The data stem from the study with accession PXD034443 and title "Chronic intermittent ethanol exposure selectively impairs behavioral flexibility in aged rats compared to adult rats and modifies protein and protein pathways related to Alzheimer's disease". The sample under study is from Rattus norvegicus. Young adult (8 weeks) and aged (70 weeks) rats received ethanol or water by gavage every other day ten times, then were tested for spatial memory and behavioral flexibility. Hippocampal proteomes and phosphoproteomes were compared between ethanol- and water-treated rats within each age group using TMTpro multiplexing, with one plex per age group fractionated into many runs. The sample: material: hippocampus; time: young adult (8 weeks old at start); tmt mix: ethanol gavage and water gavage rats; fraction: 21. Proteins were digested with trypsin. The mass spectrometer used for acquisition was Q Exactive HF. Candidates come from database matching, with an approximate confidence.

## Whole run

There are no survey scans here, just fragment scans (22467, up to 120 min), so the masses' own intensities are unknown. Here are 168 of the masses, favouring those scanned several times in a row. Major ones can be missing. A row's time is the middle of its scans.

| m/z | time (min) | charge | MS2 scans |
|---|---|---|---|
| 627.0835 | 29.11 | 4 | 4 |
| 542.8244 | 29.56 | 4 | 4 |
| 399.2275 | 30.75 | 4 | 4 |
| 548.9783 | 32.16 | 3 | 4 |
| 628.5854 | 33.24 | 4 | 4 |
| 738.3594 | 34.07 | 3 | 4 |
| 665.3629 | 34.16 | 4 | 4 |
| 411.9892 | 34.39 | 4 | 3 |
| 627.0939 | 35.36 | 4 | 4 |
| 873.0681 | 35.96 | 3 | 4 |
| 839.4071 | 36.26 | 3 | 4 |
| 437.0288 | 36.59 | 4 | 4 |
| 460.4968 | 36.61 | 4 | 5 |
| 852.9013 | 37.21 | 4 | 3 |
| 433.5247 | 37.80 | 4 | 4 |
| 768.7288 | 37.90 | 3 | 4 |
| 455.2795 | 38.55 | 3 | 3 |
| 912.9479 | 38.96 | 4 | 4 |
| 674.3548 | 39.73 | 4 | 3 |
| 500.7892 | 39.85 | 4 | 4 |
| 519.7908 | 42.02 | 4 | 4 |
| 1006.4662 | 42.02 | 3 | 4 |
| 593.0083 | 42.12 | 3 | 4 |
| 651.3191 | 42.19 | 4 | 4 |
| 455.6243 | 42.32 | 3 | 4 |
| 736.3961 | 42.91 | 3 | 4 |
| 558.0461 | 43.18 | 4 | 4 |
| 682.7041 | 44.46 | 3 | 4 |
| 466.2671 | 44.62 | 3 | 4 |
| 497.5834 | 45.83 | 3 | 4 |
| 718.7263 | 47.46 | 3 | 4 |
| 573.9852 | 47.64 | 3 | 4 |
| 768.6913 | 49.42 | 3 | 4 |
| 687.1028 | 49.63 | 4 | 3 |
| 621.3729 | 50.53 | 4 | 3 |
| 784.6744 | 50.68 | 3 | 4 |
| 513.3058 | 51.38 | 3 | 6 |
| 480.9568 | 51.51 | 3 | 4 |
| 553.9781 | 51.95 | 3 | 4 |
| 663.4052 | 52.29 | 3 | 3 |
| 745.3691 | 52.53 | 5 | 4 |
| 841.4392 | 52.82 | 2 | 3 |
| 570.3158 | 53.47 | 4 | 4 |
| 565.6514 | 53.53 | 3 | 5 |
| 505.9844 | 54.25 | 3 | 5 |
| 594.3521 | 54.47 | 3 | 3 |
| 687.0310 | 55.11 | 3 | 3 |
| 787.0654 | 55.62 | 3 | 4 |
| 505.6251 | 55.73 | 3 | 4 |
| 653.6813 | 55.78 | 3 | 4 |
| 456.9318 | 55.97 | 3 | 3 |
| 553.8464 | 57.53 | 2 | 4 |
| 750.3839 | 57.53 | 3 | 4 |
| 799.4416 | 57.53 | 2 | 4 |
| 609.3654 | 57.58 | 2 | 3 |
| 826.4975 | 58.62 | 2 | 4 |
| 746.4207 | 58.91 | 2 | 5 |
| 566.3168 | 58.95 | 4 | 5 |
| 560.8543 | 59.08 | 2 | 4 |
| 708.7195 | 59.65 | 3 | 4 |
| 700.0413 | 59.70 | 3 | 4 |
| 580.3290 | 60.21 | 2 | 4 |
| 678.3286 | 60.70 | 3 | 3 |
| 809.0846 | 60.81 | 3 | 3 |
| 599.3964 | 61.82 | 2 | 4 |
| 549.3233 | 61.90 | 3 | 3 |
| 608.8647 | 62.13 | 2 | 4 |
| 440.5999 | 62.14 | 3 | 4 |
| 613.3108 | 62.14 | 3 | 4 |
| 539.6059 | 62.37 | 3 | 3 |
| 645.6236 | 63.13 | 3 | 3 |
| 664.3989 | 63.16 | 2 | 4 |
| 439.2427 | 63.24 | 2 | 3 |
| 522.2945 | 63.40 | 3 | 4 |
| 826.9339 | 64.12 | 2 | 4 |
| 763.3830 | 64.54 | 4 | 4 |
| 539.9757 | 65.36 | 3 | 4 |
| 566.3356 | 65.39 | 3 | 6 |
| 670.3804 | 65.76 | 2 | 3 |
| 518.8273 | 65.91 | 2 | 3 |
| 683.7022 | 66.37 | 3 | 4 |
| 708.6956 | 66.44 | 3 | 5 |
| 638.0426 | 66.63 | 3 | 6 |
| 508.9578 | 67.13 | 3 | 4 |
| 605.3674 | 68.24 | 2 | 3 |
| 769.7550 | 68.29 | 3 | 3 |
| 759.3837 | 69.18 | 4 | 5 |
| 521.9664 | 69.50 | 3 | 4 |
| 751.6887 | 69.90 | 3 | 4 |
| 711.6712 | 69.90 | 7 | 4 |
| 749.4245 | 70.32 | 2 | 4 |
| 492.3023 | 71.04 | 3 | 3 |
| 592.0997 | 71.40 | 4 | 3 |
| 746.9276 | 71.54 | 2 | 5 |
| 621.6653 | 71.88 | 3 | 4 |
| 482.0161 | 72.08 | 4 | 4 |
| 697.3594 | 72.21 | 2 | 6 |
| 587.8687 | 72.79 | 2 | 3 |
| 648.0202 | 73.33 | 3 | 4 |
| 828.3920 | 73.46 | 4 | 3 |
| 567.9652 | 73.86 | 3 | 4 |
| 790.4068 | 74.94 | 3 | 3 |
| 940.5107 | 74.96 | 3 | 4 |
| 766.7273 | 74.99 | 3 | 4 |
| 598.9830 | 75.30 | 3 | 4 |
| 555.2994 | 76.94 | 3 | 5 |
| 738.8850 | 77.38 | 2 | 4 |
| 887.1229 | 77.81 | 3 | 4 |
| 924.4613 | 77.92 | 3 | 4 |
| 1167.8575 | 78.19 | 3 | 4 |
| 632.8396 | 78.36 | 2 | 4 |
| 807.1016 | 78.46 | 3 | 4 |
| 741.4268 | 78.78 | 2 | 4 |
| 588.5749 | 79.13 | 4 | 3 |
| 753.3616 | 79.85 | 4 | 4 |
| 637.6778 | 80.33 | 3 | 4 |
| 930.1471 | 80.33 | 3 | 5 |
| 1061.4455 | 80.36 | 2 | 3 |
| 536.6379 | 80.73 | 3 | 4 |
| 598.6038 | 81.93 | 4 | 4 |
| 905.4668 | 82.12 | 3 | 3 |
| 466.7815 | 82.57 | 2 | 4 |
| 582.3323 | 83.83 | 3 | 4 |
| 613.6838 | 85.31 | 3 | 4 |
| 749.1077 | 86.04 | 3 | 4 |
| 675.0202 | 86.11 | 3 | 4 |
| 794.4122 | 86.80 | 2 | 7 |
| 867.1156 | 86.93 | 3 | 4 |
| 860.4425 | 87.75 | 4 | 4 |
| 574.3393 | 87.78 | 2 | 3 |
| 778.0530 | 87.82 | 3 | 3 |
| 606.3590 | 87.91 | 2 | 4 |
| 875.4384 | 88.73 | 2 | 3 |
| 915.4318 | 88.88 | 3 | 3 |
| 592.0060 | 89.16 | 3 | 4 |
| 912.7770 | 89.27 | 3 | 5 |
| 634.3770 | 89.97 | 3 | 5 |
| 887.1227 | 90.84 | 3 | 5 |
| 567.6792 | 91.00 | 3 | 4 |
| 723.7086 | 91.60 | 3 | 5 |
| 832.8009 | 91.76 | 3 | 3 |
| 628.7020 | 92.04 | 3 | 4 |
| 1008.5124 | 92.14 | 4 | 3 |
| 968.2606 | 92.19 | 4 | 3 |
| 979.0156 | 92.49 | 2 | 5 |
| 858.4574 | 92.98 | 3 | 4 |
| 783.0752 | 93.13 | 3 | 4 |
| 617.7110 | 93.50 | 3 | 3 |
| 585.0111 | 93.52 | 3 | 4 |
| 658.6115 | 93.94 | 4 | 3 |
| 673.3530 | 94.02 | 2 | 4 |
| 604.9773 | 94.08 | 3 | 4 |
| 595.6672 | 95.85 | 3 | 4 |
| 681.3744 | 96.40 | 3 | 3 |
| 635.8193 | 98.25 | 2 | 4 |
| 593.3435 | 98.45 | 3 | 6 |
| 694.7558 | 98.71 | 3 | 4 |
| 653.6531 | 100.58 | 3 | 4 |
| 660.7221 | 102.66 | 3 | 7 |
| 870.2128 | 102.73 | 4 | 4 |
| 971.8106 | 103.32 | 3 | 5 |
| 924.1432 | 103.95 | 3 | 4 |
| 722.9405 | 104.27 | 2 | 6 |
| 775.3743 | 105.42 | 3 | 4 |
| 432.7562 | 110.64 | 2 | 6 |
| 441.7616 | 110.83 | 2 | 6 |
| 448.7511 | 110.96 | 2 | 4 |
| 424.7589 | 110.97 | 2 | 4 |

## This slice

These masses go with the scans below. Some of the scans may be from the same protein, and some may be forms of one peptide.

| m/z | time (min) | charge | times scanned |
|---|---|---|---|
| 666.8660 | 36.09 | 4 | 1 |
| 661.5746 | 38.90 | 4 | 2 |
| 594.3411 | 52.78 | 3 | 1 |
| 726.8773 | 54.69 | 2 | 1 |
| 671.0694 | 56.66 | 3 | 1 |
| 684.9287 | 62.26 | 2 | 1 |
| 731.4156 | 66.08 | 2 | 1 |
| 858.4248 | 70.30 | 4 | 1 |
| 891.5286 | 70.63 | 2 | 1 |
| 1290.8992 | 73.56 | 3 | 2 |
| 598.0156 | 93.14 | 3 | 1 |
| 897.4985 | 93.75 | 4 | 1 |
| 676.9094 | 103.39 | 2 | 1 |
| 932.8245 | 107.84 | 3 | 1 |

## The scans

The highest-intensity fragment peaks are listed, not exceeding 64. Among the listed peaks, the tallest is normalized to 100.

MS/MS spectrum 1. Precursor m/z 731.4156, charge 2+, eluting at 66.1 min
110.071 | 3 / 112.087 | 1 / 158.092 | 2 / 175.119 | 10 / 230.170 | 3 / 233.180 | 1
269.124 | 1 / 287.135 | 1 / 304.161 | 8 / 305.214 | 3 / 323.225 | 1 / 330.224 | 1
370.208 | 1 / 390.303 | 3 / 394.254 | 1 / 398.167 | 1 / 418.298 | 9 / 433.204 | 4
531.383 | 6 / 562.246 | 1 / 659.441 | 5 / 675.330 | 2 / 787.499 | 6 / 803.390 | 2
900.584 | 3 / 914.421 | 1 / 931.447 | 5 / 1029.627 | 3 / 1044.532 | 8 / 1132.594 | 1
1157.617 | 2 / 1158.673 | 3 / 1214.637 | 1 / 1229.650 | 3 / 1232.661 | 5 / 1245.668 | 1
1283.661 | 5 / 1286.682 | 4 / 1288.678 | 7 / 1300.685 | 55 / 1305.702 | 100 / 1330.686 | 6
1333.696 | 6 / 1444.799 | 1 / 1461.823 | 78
Ions assigned:
- y1, 175.119
- y2, 304.161
- y3, 433.204
- y4, 562.246
- y5, 675.330
- y6, 803.390
- y7, 931.447
- y8, 1044.532
- b1, 418.298
- b2, 531.383
- b3, 659.441
- b4, 787.499
- b5, 900.584
- b6, 1029.627
- b7, 1158.673
- y1-17, 158.092
- y2-17, 287.135
- y7-17, 914.421
- a1, 390.303
- precursor, 1461.823
- internal-IQQ, 370.208
- Imm-R-17, 112.087
- cleaved tag, 305.214
Rank 1: (tmtpro)-LIQQLEEER [secure, 99%]
Source protein: Shootin-1 (Shtn1, A0MZ67)

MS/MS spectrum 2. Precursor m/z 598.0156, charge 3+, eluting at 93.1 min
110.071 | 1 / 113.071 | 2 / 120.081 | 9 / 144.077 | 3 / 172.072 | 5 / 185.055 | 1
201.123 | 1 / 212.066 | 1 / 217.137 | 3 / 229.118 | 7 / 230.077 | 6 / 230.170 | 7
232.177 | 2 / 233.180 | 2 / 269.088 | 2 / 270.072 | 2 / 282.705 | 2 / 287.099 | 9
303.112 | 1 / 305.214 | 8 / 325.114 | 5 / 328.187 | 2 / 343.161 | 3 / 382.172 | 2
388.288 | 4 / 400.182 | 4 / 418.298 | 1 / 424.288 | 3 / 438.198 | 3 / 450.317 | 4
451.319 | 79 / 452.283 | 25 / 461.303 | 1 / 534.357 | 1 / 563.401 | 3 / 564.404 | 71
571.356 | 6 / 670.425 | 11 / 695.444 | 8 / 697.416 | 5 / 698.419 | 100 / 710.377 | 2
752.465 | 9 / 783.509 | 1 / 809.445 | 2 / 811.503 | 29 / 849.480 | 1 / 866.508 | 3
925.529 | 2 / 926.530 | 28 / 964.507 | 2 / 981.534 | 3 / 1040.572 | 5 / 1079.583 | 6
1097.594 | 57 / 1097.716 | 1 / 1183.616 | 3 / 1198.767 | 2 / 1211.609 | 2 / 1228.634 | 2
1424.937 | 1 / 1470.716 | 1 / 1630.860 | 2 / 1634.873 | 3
Ions assigned:
- y1, 451.319
- y2, 564.404
- y2^2, 282.705
- y3, 695.444
- y4, 752.465
- y5, 866.508
- y6, 981.534
- b1, 452.283
- b3, 698.419
- b4, 811.503
- b5, 926.530
- b6, 1040.572
- b7, 1097.594
- b8, 1228.634
- y5-17, 849.480
- y6-17, 964.507
- b7-18, 1079.583
- b8-17, 1211.609
- a1, 424.288
- a2, 571.356
- a3, 670.425
- a4, 783.509
- internal-NG-28, 144.077
- internal-NG, 172.072
- internal-LD-28, 201.123
- internal-LD, 229.118
- internal-DN, 230.077
- internal-DNG, 287.099
- internal-NGM, 303.112
- internal-VLD, 328.187
- internal-LDN, 343.161
- internal-LDNG, 400.182
- Imm-F, 120.081
- cleaved tag, 305.214
Rank 1: (tmtpro)-FFVLDNGMLK(tmtpro) [secure, 99%]
Source protein: Oxysterol-binding protein (Osbpl6, A6HMH4)

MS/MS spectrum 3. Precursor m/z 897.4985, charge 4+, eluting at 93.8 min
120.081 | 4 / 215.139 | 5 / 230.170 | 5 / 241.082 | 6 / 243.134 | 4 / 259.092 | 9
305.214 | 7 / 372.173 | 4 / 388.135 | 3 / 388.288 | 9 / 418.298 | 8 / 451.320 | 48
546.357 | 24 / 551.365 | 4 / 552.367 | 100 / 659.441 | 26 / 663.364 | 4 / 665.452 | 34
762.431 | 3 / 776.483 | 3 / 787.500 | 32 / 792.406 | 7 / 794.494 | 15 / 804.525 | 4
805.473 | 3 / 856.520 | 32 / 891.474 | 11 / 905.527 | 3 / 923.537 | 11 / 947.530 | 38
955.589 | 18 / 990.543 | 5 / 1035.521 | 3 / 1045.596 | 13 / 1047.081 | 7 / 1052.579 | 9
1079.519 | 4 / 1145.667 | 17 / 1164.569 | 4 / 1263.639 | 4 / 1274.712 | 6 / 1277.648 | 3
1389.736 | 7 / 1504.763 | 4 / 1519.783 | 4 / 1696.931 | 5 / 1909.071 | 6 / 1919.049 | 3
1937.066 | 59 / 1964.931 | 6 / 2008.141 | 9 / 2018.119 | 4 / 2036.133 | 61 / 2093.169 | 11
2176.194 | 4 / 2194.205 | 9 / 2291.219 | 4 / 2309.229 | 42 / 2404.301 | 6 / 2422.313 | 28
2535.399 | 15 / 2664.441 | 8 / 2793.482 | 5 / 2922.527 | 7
Ions assigned:
- y1, 451.320
- y2, 552.367
- y3, 665.452
- y4, 794.494
- y5, 923.537
- y6, 1052.579
- b1, 418.298
- b2, 546.357
- b3, 659.441
- b4, 787.500
- b5, 947.530
- b7, 1145.667
- b8, 1274.712
- b9, 1389.736
- b10, 1504.763
- b11, 1937.066
- b12, 2036.133
- b13, 2093.169
- b13^2, 1047.081
- b14, 2194.205
- b15, 2309.229
- b16, 2422.313
- b17, 2535.399
- b18, 2664.441
- b19, 2793.482
- b20, 2922.527
- y4-18, 776.483
- y5-18, 905.527
- b11-18, 1919.049
- b12-18, 2018.119
- b14-18, 2176.194
- b15-18, 2291.219
- b16-18, 2404.301
- a11, 1909.071
- a12, 2008.141
- internal-IT, 215.139
- internal-EE-18, 241.082
- internal-LE, 243.134
- internal-EE, 259.092
- internal-EEE, 388.135
- internal-DDK(tmtpro), 663.364
- internal-DDK(tmtpro)V, 762.431
- internal-EDDK(tmtpro), 792.406
- cleaved tag, 305.214
Rank 1: (tmtpro)-LQIQC(cam)VVEDDK(tmtpro)VGTDLLEEEITK(tmtpro) [secure, 99%]
Source protein: Elongation factor 1-delta (Eef1d, Q68FR9)

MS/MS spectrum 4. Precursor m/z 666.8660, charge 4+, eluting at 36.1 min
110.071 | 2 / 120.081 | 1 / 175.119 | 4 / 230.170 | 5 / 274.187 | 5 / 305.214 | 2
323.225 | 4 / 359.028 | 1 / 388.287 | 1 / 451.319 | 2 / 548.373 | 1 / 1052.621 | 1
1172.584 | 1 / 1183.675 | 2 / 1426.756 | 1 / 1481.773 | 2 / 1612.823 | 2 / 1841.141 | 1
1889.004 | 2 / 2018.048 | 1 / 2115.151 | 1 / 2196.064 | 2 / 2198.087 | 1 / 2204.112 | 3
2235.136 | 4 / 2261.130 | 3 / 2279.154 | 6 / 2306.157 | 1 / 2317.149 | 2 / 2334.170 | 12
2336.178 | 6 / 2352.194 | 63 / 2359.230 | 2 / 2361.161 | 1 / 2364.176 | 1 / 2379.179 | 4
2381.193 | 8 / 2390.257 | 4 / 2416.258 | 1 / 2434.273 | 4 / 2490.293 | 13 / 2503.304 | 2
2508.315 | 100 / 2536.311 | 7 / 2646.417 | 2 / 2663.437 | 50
Ions assigned:
- y1, 175.119
- y2, 274.187
- y7, 1183.675
- y9, 1426.756
- y11, 1612.823
- b4, 1052.621
- b8, 1481.773
- b11, 2115.151
- Imm-F, 120.081
- cleaved tag, 305.214
Rank 1: (tmtpro)-GEEK(tmtpro)GENENSK(tmtpro)FEVR [probable, 90%]
Source protein: Secretogranin-1 (Chgb, O35314)

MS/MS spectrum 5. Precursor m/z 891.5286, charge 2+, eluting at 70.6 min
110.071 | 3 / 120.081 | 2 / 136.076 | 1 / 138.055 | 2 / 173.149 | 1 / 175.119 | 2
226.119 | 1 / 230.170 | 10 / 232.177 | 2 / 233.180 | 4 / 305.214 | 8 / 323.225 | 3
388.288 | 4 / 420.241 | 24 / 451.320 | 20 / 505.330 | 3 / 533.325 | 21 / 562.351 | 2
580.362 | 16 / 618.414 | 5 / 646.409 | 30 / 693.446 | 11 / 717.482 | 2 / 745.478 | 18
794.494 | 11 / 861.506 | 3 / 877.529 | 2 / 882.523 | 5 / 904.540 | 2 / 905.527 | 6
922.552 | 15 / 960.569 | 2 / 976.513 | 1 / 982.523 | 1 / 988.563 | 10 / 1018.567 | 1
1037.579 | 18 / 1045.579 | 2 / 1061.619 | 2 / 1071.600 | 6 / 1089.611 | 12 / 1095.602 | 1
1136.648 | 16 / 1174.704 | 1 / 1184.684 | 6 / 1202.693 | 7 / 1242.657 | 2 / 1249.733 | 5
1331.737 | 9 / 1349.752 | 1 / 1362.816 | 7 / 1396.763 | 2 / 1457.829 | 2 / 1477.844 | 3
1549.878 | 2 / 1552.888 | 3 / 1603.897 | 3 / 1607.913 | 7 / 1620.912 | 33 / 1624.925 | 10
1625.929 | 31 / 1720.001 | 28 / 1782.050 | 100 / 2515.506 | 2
Ions assigned:
- y1, 451.320
- y2, 580.362
- y3, 693.446
- y4, 794.494
- y5, 922.552
- y6, 1037.579
- y7, 1136.648
- y8, 1249.733
- y9, 1362.816
- b1, 420.241
- b2, 533.325
- b3, 646.409
- b4, 745.478
- b6, 988.563
- b7, 1089.611
- b8, 1202.693
- b9, 1331.737
- y2-18, 562.351
- y5-18, 904.540
- y5-17, 905.527
- b7-18, 1071.600
- b8-18, 1184.684
- a2, 505.330
- a3, 618.414
- a4, 717.482
- a6, 960.569
- a7, 1061.619
- a8, 1174.704
- precursor-18^2, 882.523
- precursor, 1782.050
- cleaved tag, 305.214
Rank 1: (tmtpro)-DLLVDQTIEK(tmtpro) [uncertain, 60%] or (tmtpro)-DLIVDQTIEK(tmtpro) [outside chance, 35%]
Leucine and isoleucine cannot be told apart here.
Source protein: Protein numb homolog (Numb, Q2LC84) (or a close relative)

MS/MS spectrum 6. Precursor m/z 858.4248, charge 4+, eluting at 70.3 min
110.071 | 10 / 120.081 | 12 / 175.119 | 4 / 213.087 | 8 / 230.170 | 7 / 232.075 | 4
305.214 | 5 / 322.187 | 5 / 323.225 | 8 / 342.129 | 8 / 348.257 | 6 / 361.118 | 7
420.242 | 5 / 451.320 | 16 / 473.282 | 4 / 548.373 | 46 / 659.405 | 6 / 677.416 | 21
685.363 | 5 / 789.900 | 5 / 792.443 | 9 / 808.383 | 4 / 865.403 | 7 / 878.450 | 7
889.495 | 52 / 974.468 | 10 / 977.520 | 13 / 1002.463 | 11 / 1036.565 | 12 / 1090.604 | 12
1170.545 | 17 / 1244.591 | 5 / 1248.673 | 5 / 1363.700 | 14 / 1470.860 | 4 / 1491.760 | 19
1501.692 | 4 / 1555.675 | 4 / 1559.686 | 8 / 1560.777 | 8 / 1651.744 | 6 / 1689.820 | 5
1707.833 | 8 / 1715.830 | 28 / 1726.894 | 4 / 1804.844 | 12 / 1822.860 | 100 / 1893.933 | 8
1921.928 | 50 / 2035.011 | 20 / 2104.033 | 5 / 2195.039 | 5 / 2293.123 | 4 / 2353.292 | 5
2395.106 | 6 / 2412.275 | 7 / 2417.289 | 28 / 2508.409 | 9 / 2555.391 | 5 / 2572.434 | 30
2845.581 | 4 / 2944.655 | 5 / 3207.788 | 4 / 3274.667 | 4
Ions assigned:
- y1, 451.320
- y2, 548.373
- y3, 677.416
- y4, 792.443
- y5, 889.495
- y6, 1036.565
- b4, 878.450
- b5, 977.520
- b6, 1090.604
- b8, 1248.673
- b9, 1363.700
- b10, 1491.760
- b11^2, 789.900
- b12, 1707.833
- b13, 1822.860
- b14, 1921.928
- b15, 2035.011
- b16, 2195.039
- b18, 2395.106
- y3-18, 659.405
- b11-18, 1560.777
- b12-18, 1689.820
- b13-18, 1804.844
- a14, 1893.933
- internal-PD, 213.087
- internal-C(cam)A, 232.075
- internal-PDE, 342.129
- internal-C(cam)AE, 361.118
- Imm-H, 110.071
- Imm-F, 120.081
- cleaved tag, 305.214
Rank 1: (tmtpro)-LC(cam)YHVLGTDQSEDVLC(cam)AEFPDEPK(tmtpro) [secure, 99%]
Source protein: Prolyl endopeptidase (Prep, O70196)

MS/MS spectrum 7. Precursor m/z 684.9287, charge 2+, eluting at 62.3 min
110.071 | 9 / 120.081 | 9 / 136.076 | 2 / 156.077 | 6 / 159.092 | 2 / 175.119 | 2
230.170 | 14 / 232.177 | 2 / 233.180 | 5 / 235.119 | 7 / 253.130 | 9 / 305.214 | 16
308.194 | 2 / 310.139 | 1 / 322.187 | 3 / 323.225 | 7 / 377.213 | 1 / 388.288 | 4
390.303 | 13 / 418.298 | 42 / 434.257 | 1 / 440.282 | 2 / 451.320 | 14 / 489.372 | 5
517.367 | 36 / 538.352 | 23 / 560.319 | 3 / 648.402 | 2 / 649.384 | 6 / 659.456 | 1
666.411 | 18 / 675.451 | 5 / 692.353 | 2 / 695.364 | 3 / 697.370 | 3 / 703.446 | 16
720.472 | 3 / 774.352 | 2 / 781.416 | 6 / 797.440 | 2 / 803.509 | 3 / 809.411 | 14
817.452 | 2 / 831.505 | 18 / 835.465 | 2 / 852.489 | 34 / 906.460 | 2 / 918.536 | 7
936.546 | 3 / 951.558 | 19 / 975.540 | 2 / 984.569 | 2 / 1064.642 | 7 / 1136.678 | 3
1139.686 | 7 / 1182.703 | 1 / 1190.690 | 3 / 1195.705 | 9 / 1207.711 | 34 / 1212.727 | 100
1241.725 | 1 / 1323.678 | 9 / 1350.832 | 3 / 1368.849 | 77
Ions assigned:
- y1, 451.320
- y2, 538.352
- y4, 666.411
- y5, 852.489
- y6, 951.558
- b1, 418.298
- b2, 517.367
- b3, 703.446
- b5, 831.505
- b6, 918.536
- y4-18, 648.402
- y4-17, 649.384
- y5-17, 835.465
- a1, 390.303
- a2, 489.372
- a3, 675.451
- a5, 803.509
- precursor, 1368.849
- Imm-W, 159.092
- cleaved tag, 305.214
Rank 1: (tmtpro)-LVWGASK(tmtpro) [probable, 95%]
Source protein: Elongation factor 1-delta (Eef1d, Q68FR9)

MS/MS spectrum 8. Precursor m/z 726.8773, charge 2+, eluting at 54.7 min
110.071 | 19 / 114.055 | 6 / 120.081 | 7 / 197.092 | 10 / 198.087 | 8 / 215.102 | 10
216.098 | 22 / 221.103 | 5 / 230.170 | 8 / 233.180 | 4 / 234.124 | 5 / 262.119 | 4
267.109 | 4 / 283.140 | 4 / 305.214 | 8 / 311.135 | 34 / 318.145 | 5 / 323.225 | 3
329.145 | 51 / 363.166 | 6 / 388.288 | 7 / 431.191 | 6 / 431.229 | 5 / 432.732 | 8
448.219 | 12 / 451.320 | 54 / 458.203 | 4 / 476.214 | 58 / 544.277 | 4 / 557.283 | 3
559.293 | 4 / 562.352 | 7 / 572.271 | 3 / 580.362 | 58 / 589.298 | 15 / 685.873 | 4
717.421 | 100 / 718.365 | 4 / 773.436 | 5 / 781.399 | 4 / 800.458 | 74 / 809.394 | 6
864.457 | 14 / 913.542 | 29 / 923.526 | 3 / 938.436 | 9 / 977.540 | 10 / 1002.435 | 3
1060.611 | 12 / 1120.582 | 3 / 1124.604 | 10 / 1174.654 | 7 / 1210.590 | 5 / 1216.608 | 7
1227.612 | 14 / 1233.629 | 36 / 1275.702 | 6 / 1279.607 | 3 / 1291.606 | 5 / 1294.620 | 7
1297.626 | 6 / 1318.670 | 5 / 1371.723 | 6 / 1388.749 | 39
Ions assigned:
- y1, 451.320
- y2, 580.362
- y3, 717.421
- y4, 864.457
- y4^2, 432.732
- y5, 977.540
- y6, 1124.604
- b1, 114.055
- b2, 215.102
- b3, 329.145
- b4, 476.214
- b5, 589.298
- b8, 1002.435
- y2-18, 562.352
- y4-64, 800.458
- y5-64, 913.542
- y6-64, 1060.611
- y7-64, 1174.654
- y8-64, 1275.702
- b2-18, 197.092
- b3-18, 311.135
- b4-18, 458.203
- b5-17, 572.271
- b7-64, 809.394
- b8-64, 938.436
- a4, 448.219
- precursor-17^2, 718.365
- internal-TN-18, 198.087
- internal-TN, 216.098
- internal-NF-28, 234.124
- internal-NF, 262.119
- internal-HE, 267.109
- internal-TNF, 363.166
- Imm-H, 110.071
- Imm-F, 120.081
- cleaved tag, 305.214
Rank 1: (ac)-ATNFLM(ox)HEK(tmtpro) [secure, 99%]
Source protein: Elongation factor 1-delta (Eef1d, Q68FR9)

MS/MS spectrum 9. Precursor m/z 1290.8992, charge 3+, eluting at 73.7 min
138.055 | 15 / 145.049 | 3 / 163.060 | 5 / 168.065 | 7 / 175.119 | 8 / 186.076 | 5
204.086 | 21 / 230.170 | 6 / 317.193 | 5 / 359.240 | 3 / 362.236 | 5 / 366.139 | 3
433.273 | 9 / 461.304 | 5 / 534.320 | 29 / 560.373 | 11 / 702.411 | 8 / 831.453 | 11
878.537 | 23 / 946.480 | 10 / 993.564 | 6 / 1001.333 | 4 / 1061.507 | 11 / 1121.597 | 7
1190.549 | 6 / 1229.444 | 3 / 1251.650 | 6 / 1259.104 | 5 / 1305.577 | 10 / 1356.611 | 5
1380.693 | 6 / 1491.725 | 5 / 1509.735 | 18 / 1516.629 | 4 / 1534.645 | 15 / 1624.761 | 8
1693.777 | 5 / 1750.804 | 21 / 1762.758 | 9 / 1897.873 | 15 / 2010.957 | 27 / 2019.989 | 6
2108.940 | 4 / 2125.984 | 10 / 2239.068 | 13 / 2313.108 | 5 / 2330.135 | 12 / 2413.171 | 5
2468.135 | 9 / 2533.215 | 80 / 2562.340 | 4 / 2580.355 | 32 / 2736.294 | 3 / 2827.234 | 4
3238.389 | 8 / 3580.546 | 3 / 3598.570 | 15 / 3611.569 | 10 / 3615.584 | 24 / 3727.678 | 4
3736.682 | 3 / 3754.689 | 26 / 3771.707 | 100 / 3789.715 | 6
Ions assigned:
- y1, 175.119
- y3, 317.193
- y5, 878.537
- y6, 993.564
- y8, 1251.650
- y9, 1380.693
- y10, 1509.735
- y11, 1624.761
- y15, 2108.940
- b1, 362.236
- b2, 433.273
- b3, 534.320
- b5, 702.411
- b6, 831.453
- b7, 946.480
- b8, 1061.507
- b9, 1190.549
- b10, 1305.577
- b12, 1534.645
- b14, 1762.758
- y10-18, 1491.725
- y12-98, 1693.777
- y13-98, 1750.804
- y14-98, 1897.873
- y15-98, 2010.957
- y16-98, 2125.984
- y17-98, 2239.068
- y19-98, 2468.135
- y21-98^2, 1356.611
- y22-98, 2827.234
- b12-18, 1516.629
- b28-98, 3598.570
Rank 1: (tmtpro)-GATPAEDDEDNDIDLFGS(ph)DEEEEDK(tmtpro)EAAR [secure, 99%]
Source protein: Elongation factor 1-delta (Eef1d, Q68FR9)

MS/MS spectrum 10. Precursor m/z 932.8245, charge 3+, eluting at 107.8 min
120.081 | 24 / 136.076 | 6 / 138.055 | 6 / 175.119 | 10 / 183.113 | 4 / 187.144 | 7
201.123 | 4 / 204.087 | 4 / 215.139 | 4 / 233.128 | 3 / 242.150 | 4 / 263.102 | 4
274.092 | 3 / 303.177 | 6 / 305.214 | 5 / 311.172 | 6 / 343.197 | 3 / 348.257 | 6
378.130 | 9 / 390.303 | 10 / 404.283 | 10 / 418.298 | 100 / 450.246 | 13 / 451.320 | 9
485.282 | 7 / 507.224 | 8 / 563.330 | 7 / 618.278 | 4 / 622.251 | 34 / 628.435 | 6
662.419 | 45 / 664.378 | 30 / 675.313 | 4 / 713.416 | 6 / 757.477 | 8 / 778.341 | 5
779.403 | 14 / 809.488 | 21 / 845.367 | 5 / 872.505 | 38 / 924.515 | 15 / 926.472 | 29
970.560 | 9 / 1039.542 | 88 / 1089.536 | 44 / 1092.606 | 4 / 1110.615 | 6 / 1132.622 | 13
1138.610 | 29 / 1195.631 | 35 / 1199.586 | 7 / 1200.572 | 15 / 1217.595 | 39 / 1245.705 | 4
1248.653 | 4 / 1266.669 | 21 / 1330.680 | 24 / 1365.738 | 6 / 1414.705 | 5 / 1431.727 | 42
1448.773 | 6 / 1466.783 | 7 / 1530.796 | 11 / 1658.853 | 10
Ions assigned:
- y1, 175.119
- y2, 303.177
- y3, 450.246
- y4, 563.330
- y5, 664.378
- y6, 779.403
- y7, 926.472
- y8, 1089.536
- y9, 1217.595
- y10, 1330.680
- y11, 1431.727
- y12, 1530.796
- y14, 1658.853
- b1, 418.298
- b3, 662.419
- b4, 809.488
- b5, 924.515
- b6, 1039.542
- b7, 1138.610
- b8, 1195.631
- b9, 1266.669
- b10, 1365.738
- b11, 1466.783
- y9-18, 1199.586
- y9-17, 1200.572
- y11-17, 1414.705
- b9-18, 1248.653
- b11-18, 1448.773
- a1, 390.303
- a7, 1110.615
- internal-VT-18, 183.113
- internal-TL-28, 187.144
- internal-VT, 201.123
- internal-TL, 215.139
- internal-LQ, 242.150
- internal-FD, 263.102
- internal-TLQ, 343.197
- internal-FDD, 378.130
- internal-PFFD, 507.224
- internal-PFFDD, 622.251
- Imm-F, 120.081
- Imm-Y, 136.076
- cleaved tag, 305.214
Rank 1: (tmtpro)-IPFFDDVGAVTLQYFDTLFQR [secure, 99%]
Source protein: SCY1-like protein 2 (Scyl2, A0A0G2JVC2)

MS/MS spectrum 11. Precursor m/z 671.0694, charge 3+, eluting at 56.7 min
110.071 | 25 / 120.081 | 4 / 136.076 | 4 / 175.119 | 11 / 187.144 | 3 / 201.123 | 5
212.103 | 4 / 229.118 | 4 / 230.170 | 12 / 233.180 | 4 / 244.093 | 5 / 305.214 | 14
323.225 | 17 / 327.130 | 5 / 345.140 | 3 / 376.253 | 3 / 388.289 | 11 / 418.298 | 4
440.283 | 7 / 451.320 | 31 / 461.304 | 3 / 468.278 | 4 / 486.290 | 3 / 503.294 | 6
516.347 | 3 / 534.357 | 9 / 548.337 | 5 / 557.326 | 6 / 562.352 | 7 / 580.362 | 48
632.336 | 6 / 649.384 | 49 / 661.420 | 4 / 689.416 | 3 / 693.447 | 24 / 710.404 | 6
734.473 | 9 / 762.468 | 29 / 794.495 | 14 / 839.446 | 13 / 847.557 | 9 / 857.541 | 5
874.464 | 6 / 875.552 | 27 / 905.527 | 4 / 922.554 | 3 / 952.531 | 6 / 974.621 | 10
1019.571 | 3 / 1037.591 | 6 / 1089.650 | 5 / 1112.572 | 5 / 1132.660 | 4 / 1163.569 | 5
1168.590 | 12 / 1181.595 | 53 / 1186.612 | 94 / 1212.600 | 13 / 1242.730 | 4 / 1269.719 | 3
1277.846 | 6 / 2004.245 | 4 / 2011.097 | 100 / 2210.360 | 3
Ions assigned:
- y1, 451.320
- y2, 580.362
- y3, 693.447
- y4, 794.495
- y5, 922.554
- b2, 534.357
- b3, 649.384
- b4, 762.468
- b5, 875.552
- b6, 974.621
- b7, 1089.650
- y2-18, 562.352
- y5-17, 905.527
- y6-18, 1019.571
- b2-18, 516.347
- b5-18, 857.541
- a4, 734.473
- a5, 847.557
- internal-DQT-18, 327.130
- internal-DQT, 345.140
- internal-K(tmtpro)DL, 661.420
- cleaved tag, 305.214
Rank 1: TK(tmtpro)DLIVDQTIEK(tmtpro) [uncertain, 50%] or TK(tmtpro)DLLVDQTIEK(tmtpro) [uncertain, 50%]
Leucine and isoleucine cannot be told apart here.
Source protein: Protein numb homolog (Numb, Q2LC84) (or a close relative)

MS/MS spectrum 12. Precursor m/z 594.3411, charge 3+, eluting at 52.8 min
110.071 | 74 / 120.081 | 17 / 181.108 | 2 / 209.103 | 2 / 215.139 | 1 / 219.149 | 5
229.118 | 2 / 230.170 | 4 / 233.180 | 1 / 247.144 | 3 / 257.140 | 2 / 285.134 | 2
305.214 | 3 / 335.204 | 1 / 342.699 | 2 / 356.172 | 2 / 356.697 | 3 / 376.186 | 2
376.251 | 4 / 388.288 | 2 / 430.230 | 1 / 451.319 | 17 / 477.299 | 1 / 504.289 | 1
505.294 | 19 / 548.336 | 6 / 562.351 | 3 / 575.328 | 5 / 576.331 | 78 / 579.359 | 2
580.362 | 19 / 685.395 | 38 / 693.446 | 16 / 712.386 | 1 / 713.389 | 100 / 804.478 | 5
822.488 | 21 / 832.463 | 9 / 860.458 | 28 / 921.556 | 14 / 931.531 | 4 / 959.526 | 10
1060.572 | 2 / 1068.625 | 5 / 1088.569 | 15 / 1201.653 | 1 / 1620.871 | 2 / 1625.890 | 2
Ions assigned:
- y1, 451.319
- y2, 580.362
- y3, 693.446
- y4, 822.488
- y5, 921.556
- y6, 1068.625
- b1, 376.251
- b2, 505.294
- b3, 576.331
- b4, 713.389
- b5, 860.458
- b6, 959.526
- b7, 1088.569
- b8, 1201.653
- y2-18, 562.351
- y4-18, 804.478
- a2, 477.299
- a3, 548.336
- a4, 685.395
- a5, 832.463
- a6, 931.531
- a7, 1060.572
- internal-AH-28, 181.108
- internal-AH, 209.103
- internal-FV-28, 219.149
- internal-VE, 229.118
- internal-FV, 247.144
- internal-HF-28, 257.140
- internal-HF, 285.134
- internal-AHF, 356.172
- internal-FVE, 376.186
- Imm-H, 110.071
- Imm-F, 120.081
- cleaved tag, 305.214
Rank 1: (tmtpro)-AEAHFVELEK(tmtpro) [secure, 99%]
Source protein: Secretogranin-1 (Chgb, O35314)

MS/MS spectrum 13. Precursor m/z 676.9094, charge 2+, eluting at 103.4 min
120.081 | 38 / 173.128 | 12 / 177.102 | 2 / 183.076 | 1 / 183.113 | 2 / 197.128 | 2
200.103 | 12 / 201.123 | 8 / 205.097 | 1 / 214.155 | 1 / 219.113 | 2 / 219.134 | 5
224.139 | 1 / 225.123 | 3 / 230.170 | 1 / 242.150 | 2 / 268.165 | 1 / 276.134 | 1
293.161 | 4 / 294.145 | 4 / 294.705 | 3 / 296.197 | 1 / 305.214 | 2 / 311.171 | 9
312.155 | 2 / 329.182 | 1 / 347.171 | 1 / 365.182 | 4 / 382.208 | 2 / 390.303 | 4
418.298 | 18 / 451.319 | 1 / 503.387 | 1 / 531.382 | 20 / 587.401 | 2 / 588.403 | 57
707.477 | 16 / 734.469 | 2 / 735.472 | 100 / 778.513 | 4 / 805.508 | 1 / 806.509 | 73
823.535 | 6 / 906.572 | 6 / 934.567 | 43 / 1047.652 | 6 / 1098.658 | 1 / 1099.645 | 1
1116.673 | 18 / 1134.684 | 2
Ions assigned:
- y2, 219.134
- b1, 418.298
- b2, 531.382
- b3, 588.403
- b4, 735.472
- b5, 806.509
- b6, 934.567
- b7, 1047.652
- b8, 1134.684
- y2-18, 201.123
- b8-18, 1116.673
- a1, 390.303
- a2, 503.387
- a4, 707.477
- a5, 778.513
- a6, 906.572
- internal-GF-28, 177.102
- internal-AQ, 200.103
- internal-GF, 205.097
- internal-QL-28, 214.155
- internal-FA, 219.113
- internal-QL, 242.150
- internal-GFA, 276.134
- internal-QLS-18, 311.171
- internal-QLS, 329.182
- internal-FAQ, 347.171
- Imm-F, 120.081
- cleaved tag, 305.214
Rank 1: (tmtpro)-LIGFAQLSIS [secure, 99%]
Source protein: Serine/threonine-protein kinase OSR1 (Oxsr1, A0A8I5ZNK2)

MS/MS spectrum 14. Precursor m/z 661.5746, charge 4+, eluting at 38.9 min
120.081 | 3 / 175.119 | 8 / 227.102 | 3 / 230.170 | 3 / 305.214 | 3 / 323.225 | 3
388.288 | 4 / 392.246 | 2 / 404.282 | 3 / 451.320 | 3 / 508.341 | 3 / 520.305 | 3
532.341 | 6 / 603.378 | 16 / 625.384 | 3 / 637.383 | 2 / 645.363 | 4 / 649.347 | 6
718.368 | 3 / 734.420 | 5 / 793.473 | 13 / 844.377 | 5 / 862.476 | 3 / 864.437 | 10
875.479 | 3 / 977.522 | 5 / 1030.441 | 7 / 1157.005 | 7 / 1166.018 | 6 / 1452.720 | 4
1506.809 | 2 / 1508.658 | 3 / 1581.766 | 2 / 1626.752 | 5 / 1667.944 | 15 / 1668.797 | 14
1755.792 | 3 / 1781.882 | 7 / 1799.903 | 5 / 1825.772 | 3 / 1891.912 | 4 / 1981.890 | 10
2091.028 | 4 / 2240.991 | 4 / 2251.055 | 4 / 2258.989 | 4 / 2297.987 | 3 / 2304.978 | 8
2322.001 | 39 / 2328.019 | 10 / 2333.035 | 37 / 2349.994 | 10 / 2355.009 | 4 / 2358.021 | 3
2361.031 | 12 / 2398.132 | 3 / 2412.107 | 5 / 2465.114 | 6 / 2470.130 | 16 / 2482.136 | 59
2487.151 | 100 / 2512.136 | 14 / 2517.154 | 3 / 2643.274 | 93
Ions assigned: none made
Rank 1: no peptide assigned

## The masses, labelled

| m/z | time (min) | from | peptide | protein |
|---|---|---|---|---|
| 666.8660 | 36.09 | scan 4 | (tmtpro)-GEEK(tmtpro)GENENSK(tmtpro)FEVR | Chgb |
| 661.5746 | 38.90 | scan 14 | unknown | - |
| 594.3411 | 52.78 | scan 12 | (tmtpro)-AEAHFVELEK(tmtpro) | Chgb |
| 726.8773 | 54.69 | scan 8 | (ac)-ATNFLM(ox)HEK(tmtpro) | Eef1d |
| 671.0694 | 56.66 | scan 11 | TK(tmtpro)DLIVDQTIEK(tmtpro) (I or L uncertain) | Numb (or a close relative) |
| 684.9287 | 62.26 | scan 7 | (tmtpro)-LVWGASK(tmtpro) | Eef1d |
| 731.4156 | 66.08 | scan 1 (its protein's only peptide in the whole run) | (tmtpro)-LIQQLEEER | Shtn1 (rests on one peptide) |
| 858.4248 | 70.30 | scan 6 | (tmtpro)-LC(cam)YHVLGTDQSEDVLC(cam)AEFPDEPK(tmtpro) | Prep |
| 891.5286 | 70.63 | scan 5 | (tmtpro)-DLLVDQTIEK(tmtpro) (I or L uncertain) | Numb (or a close relative) |
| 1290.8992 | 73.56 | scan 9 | (tmtpro)-GATPAEDDEDNDIDLFGS(ph)DEEEEDK(tmtpro)EAAR | Eef1d |
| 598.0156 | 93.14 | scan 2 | (tmtpro)-FFVLDNGMLK(tmtpro) | Osbpl6 |
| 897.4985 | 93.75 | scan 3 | (tmtpro)-LQIQC(cam)VVEDDK(tmtpro)VGTDLLEEEITK(tmtpro) | Eef1d |
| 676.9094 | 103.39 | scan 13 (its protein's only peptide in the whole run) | (tmtpro)-LIGFAQLSIS | Oxsr1 (rests on one peptide) |
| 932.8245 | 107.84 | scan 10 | (tmtpro)-IPFFDDVGAVTLQYFDTLFQR | Scyl2 |

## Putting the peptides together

- Scans 3, 7, 8 and 9: 4 peptides of Elongation factor 1-delta (Eef1d, Q68FR9). These scans cover residues 2-10, 145-173, 226-232 and 243-265 of its 281 residues.
- Scans 4 and 12: 2 peptides of Secretogranin-1 (Chgb, O35314). These scans cover residues 70-84 and 216-225 of its 675 residues.
- Scans 5 and 11: 2 peptides of Protein numb homolog (Numb, Q2LC84). These scans cover residues 102-113 of its 652 residues. Each could also come from a close relative.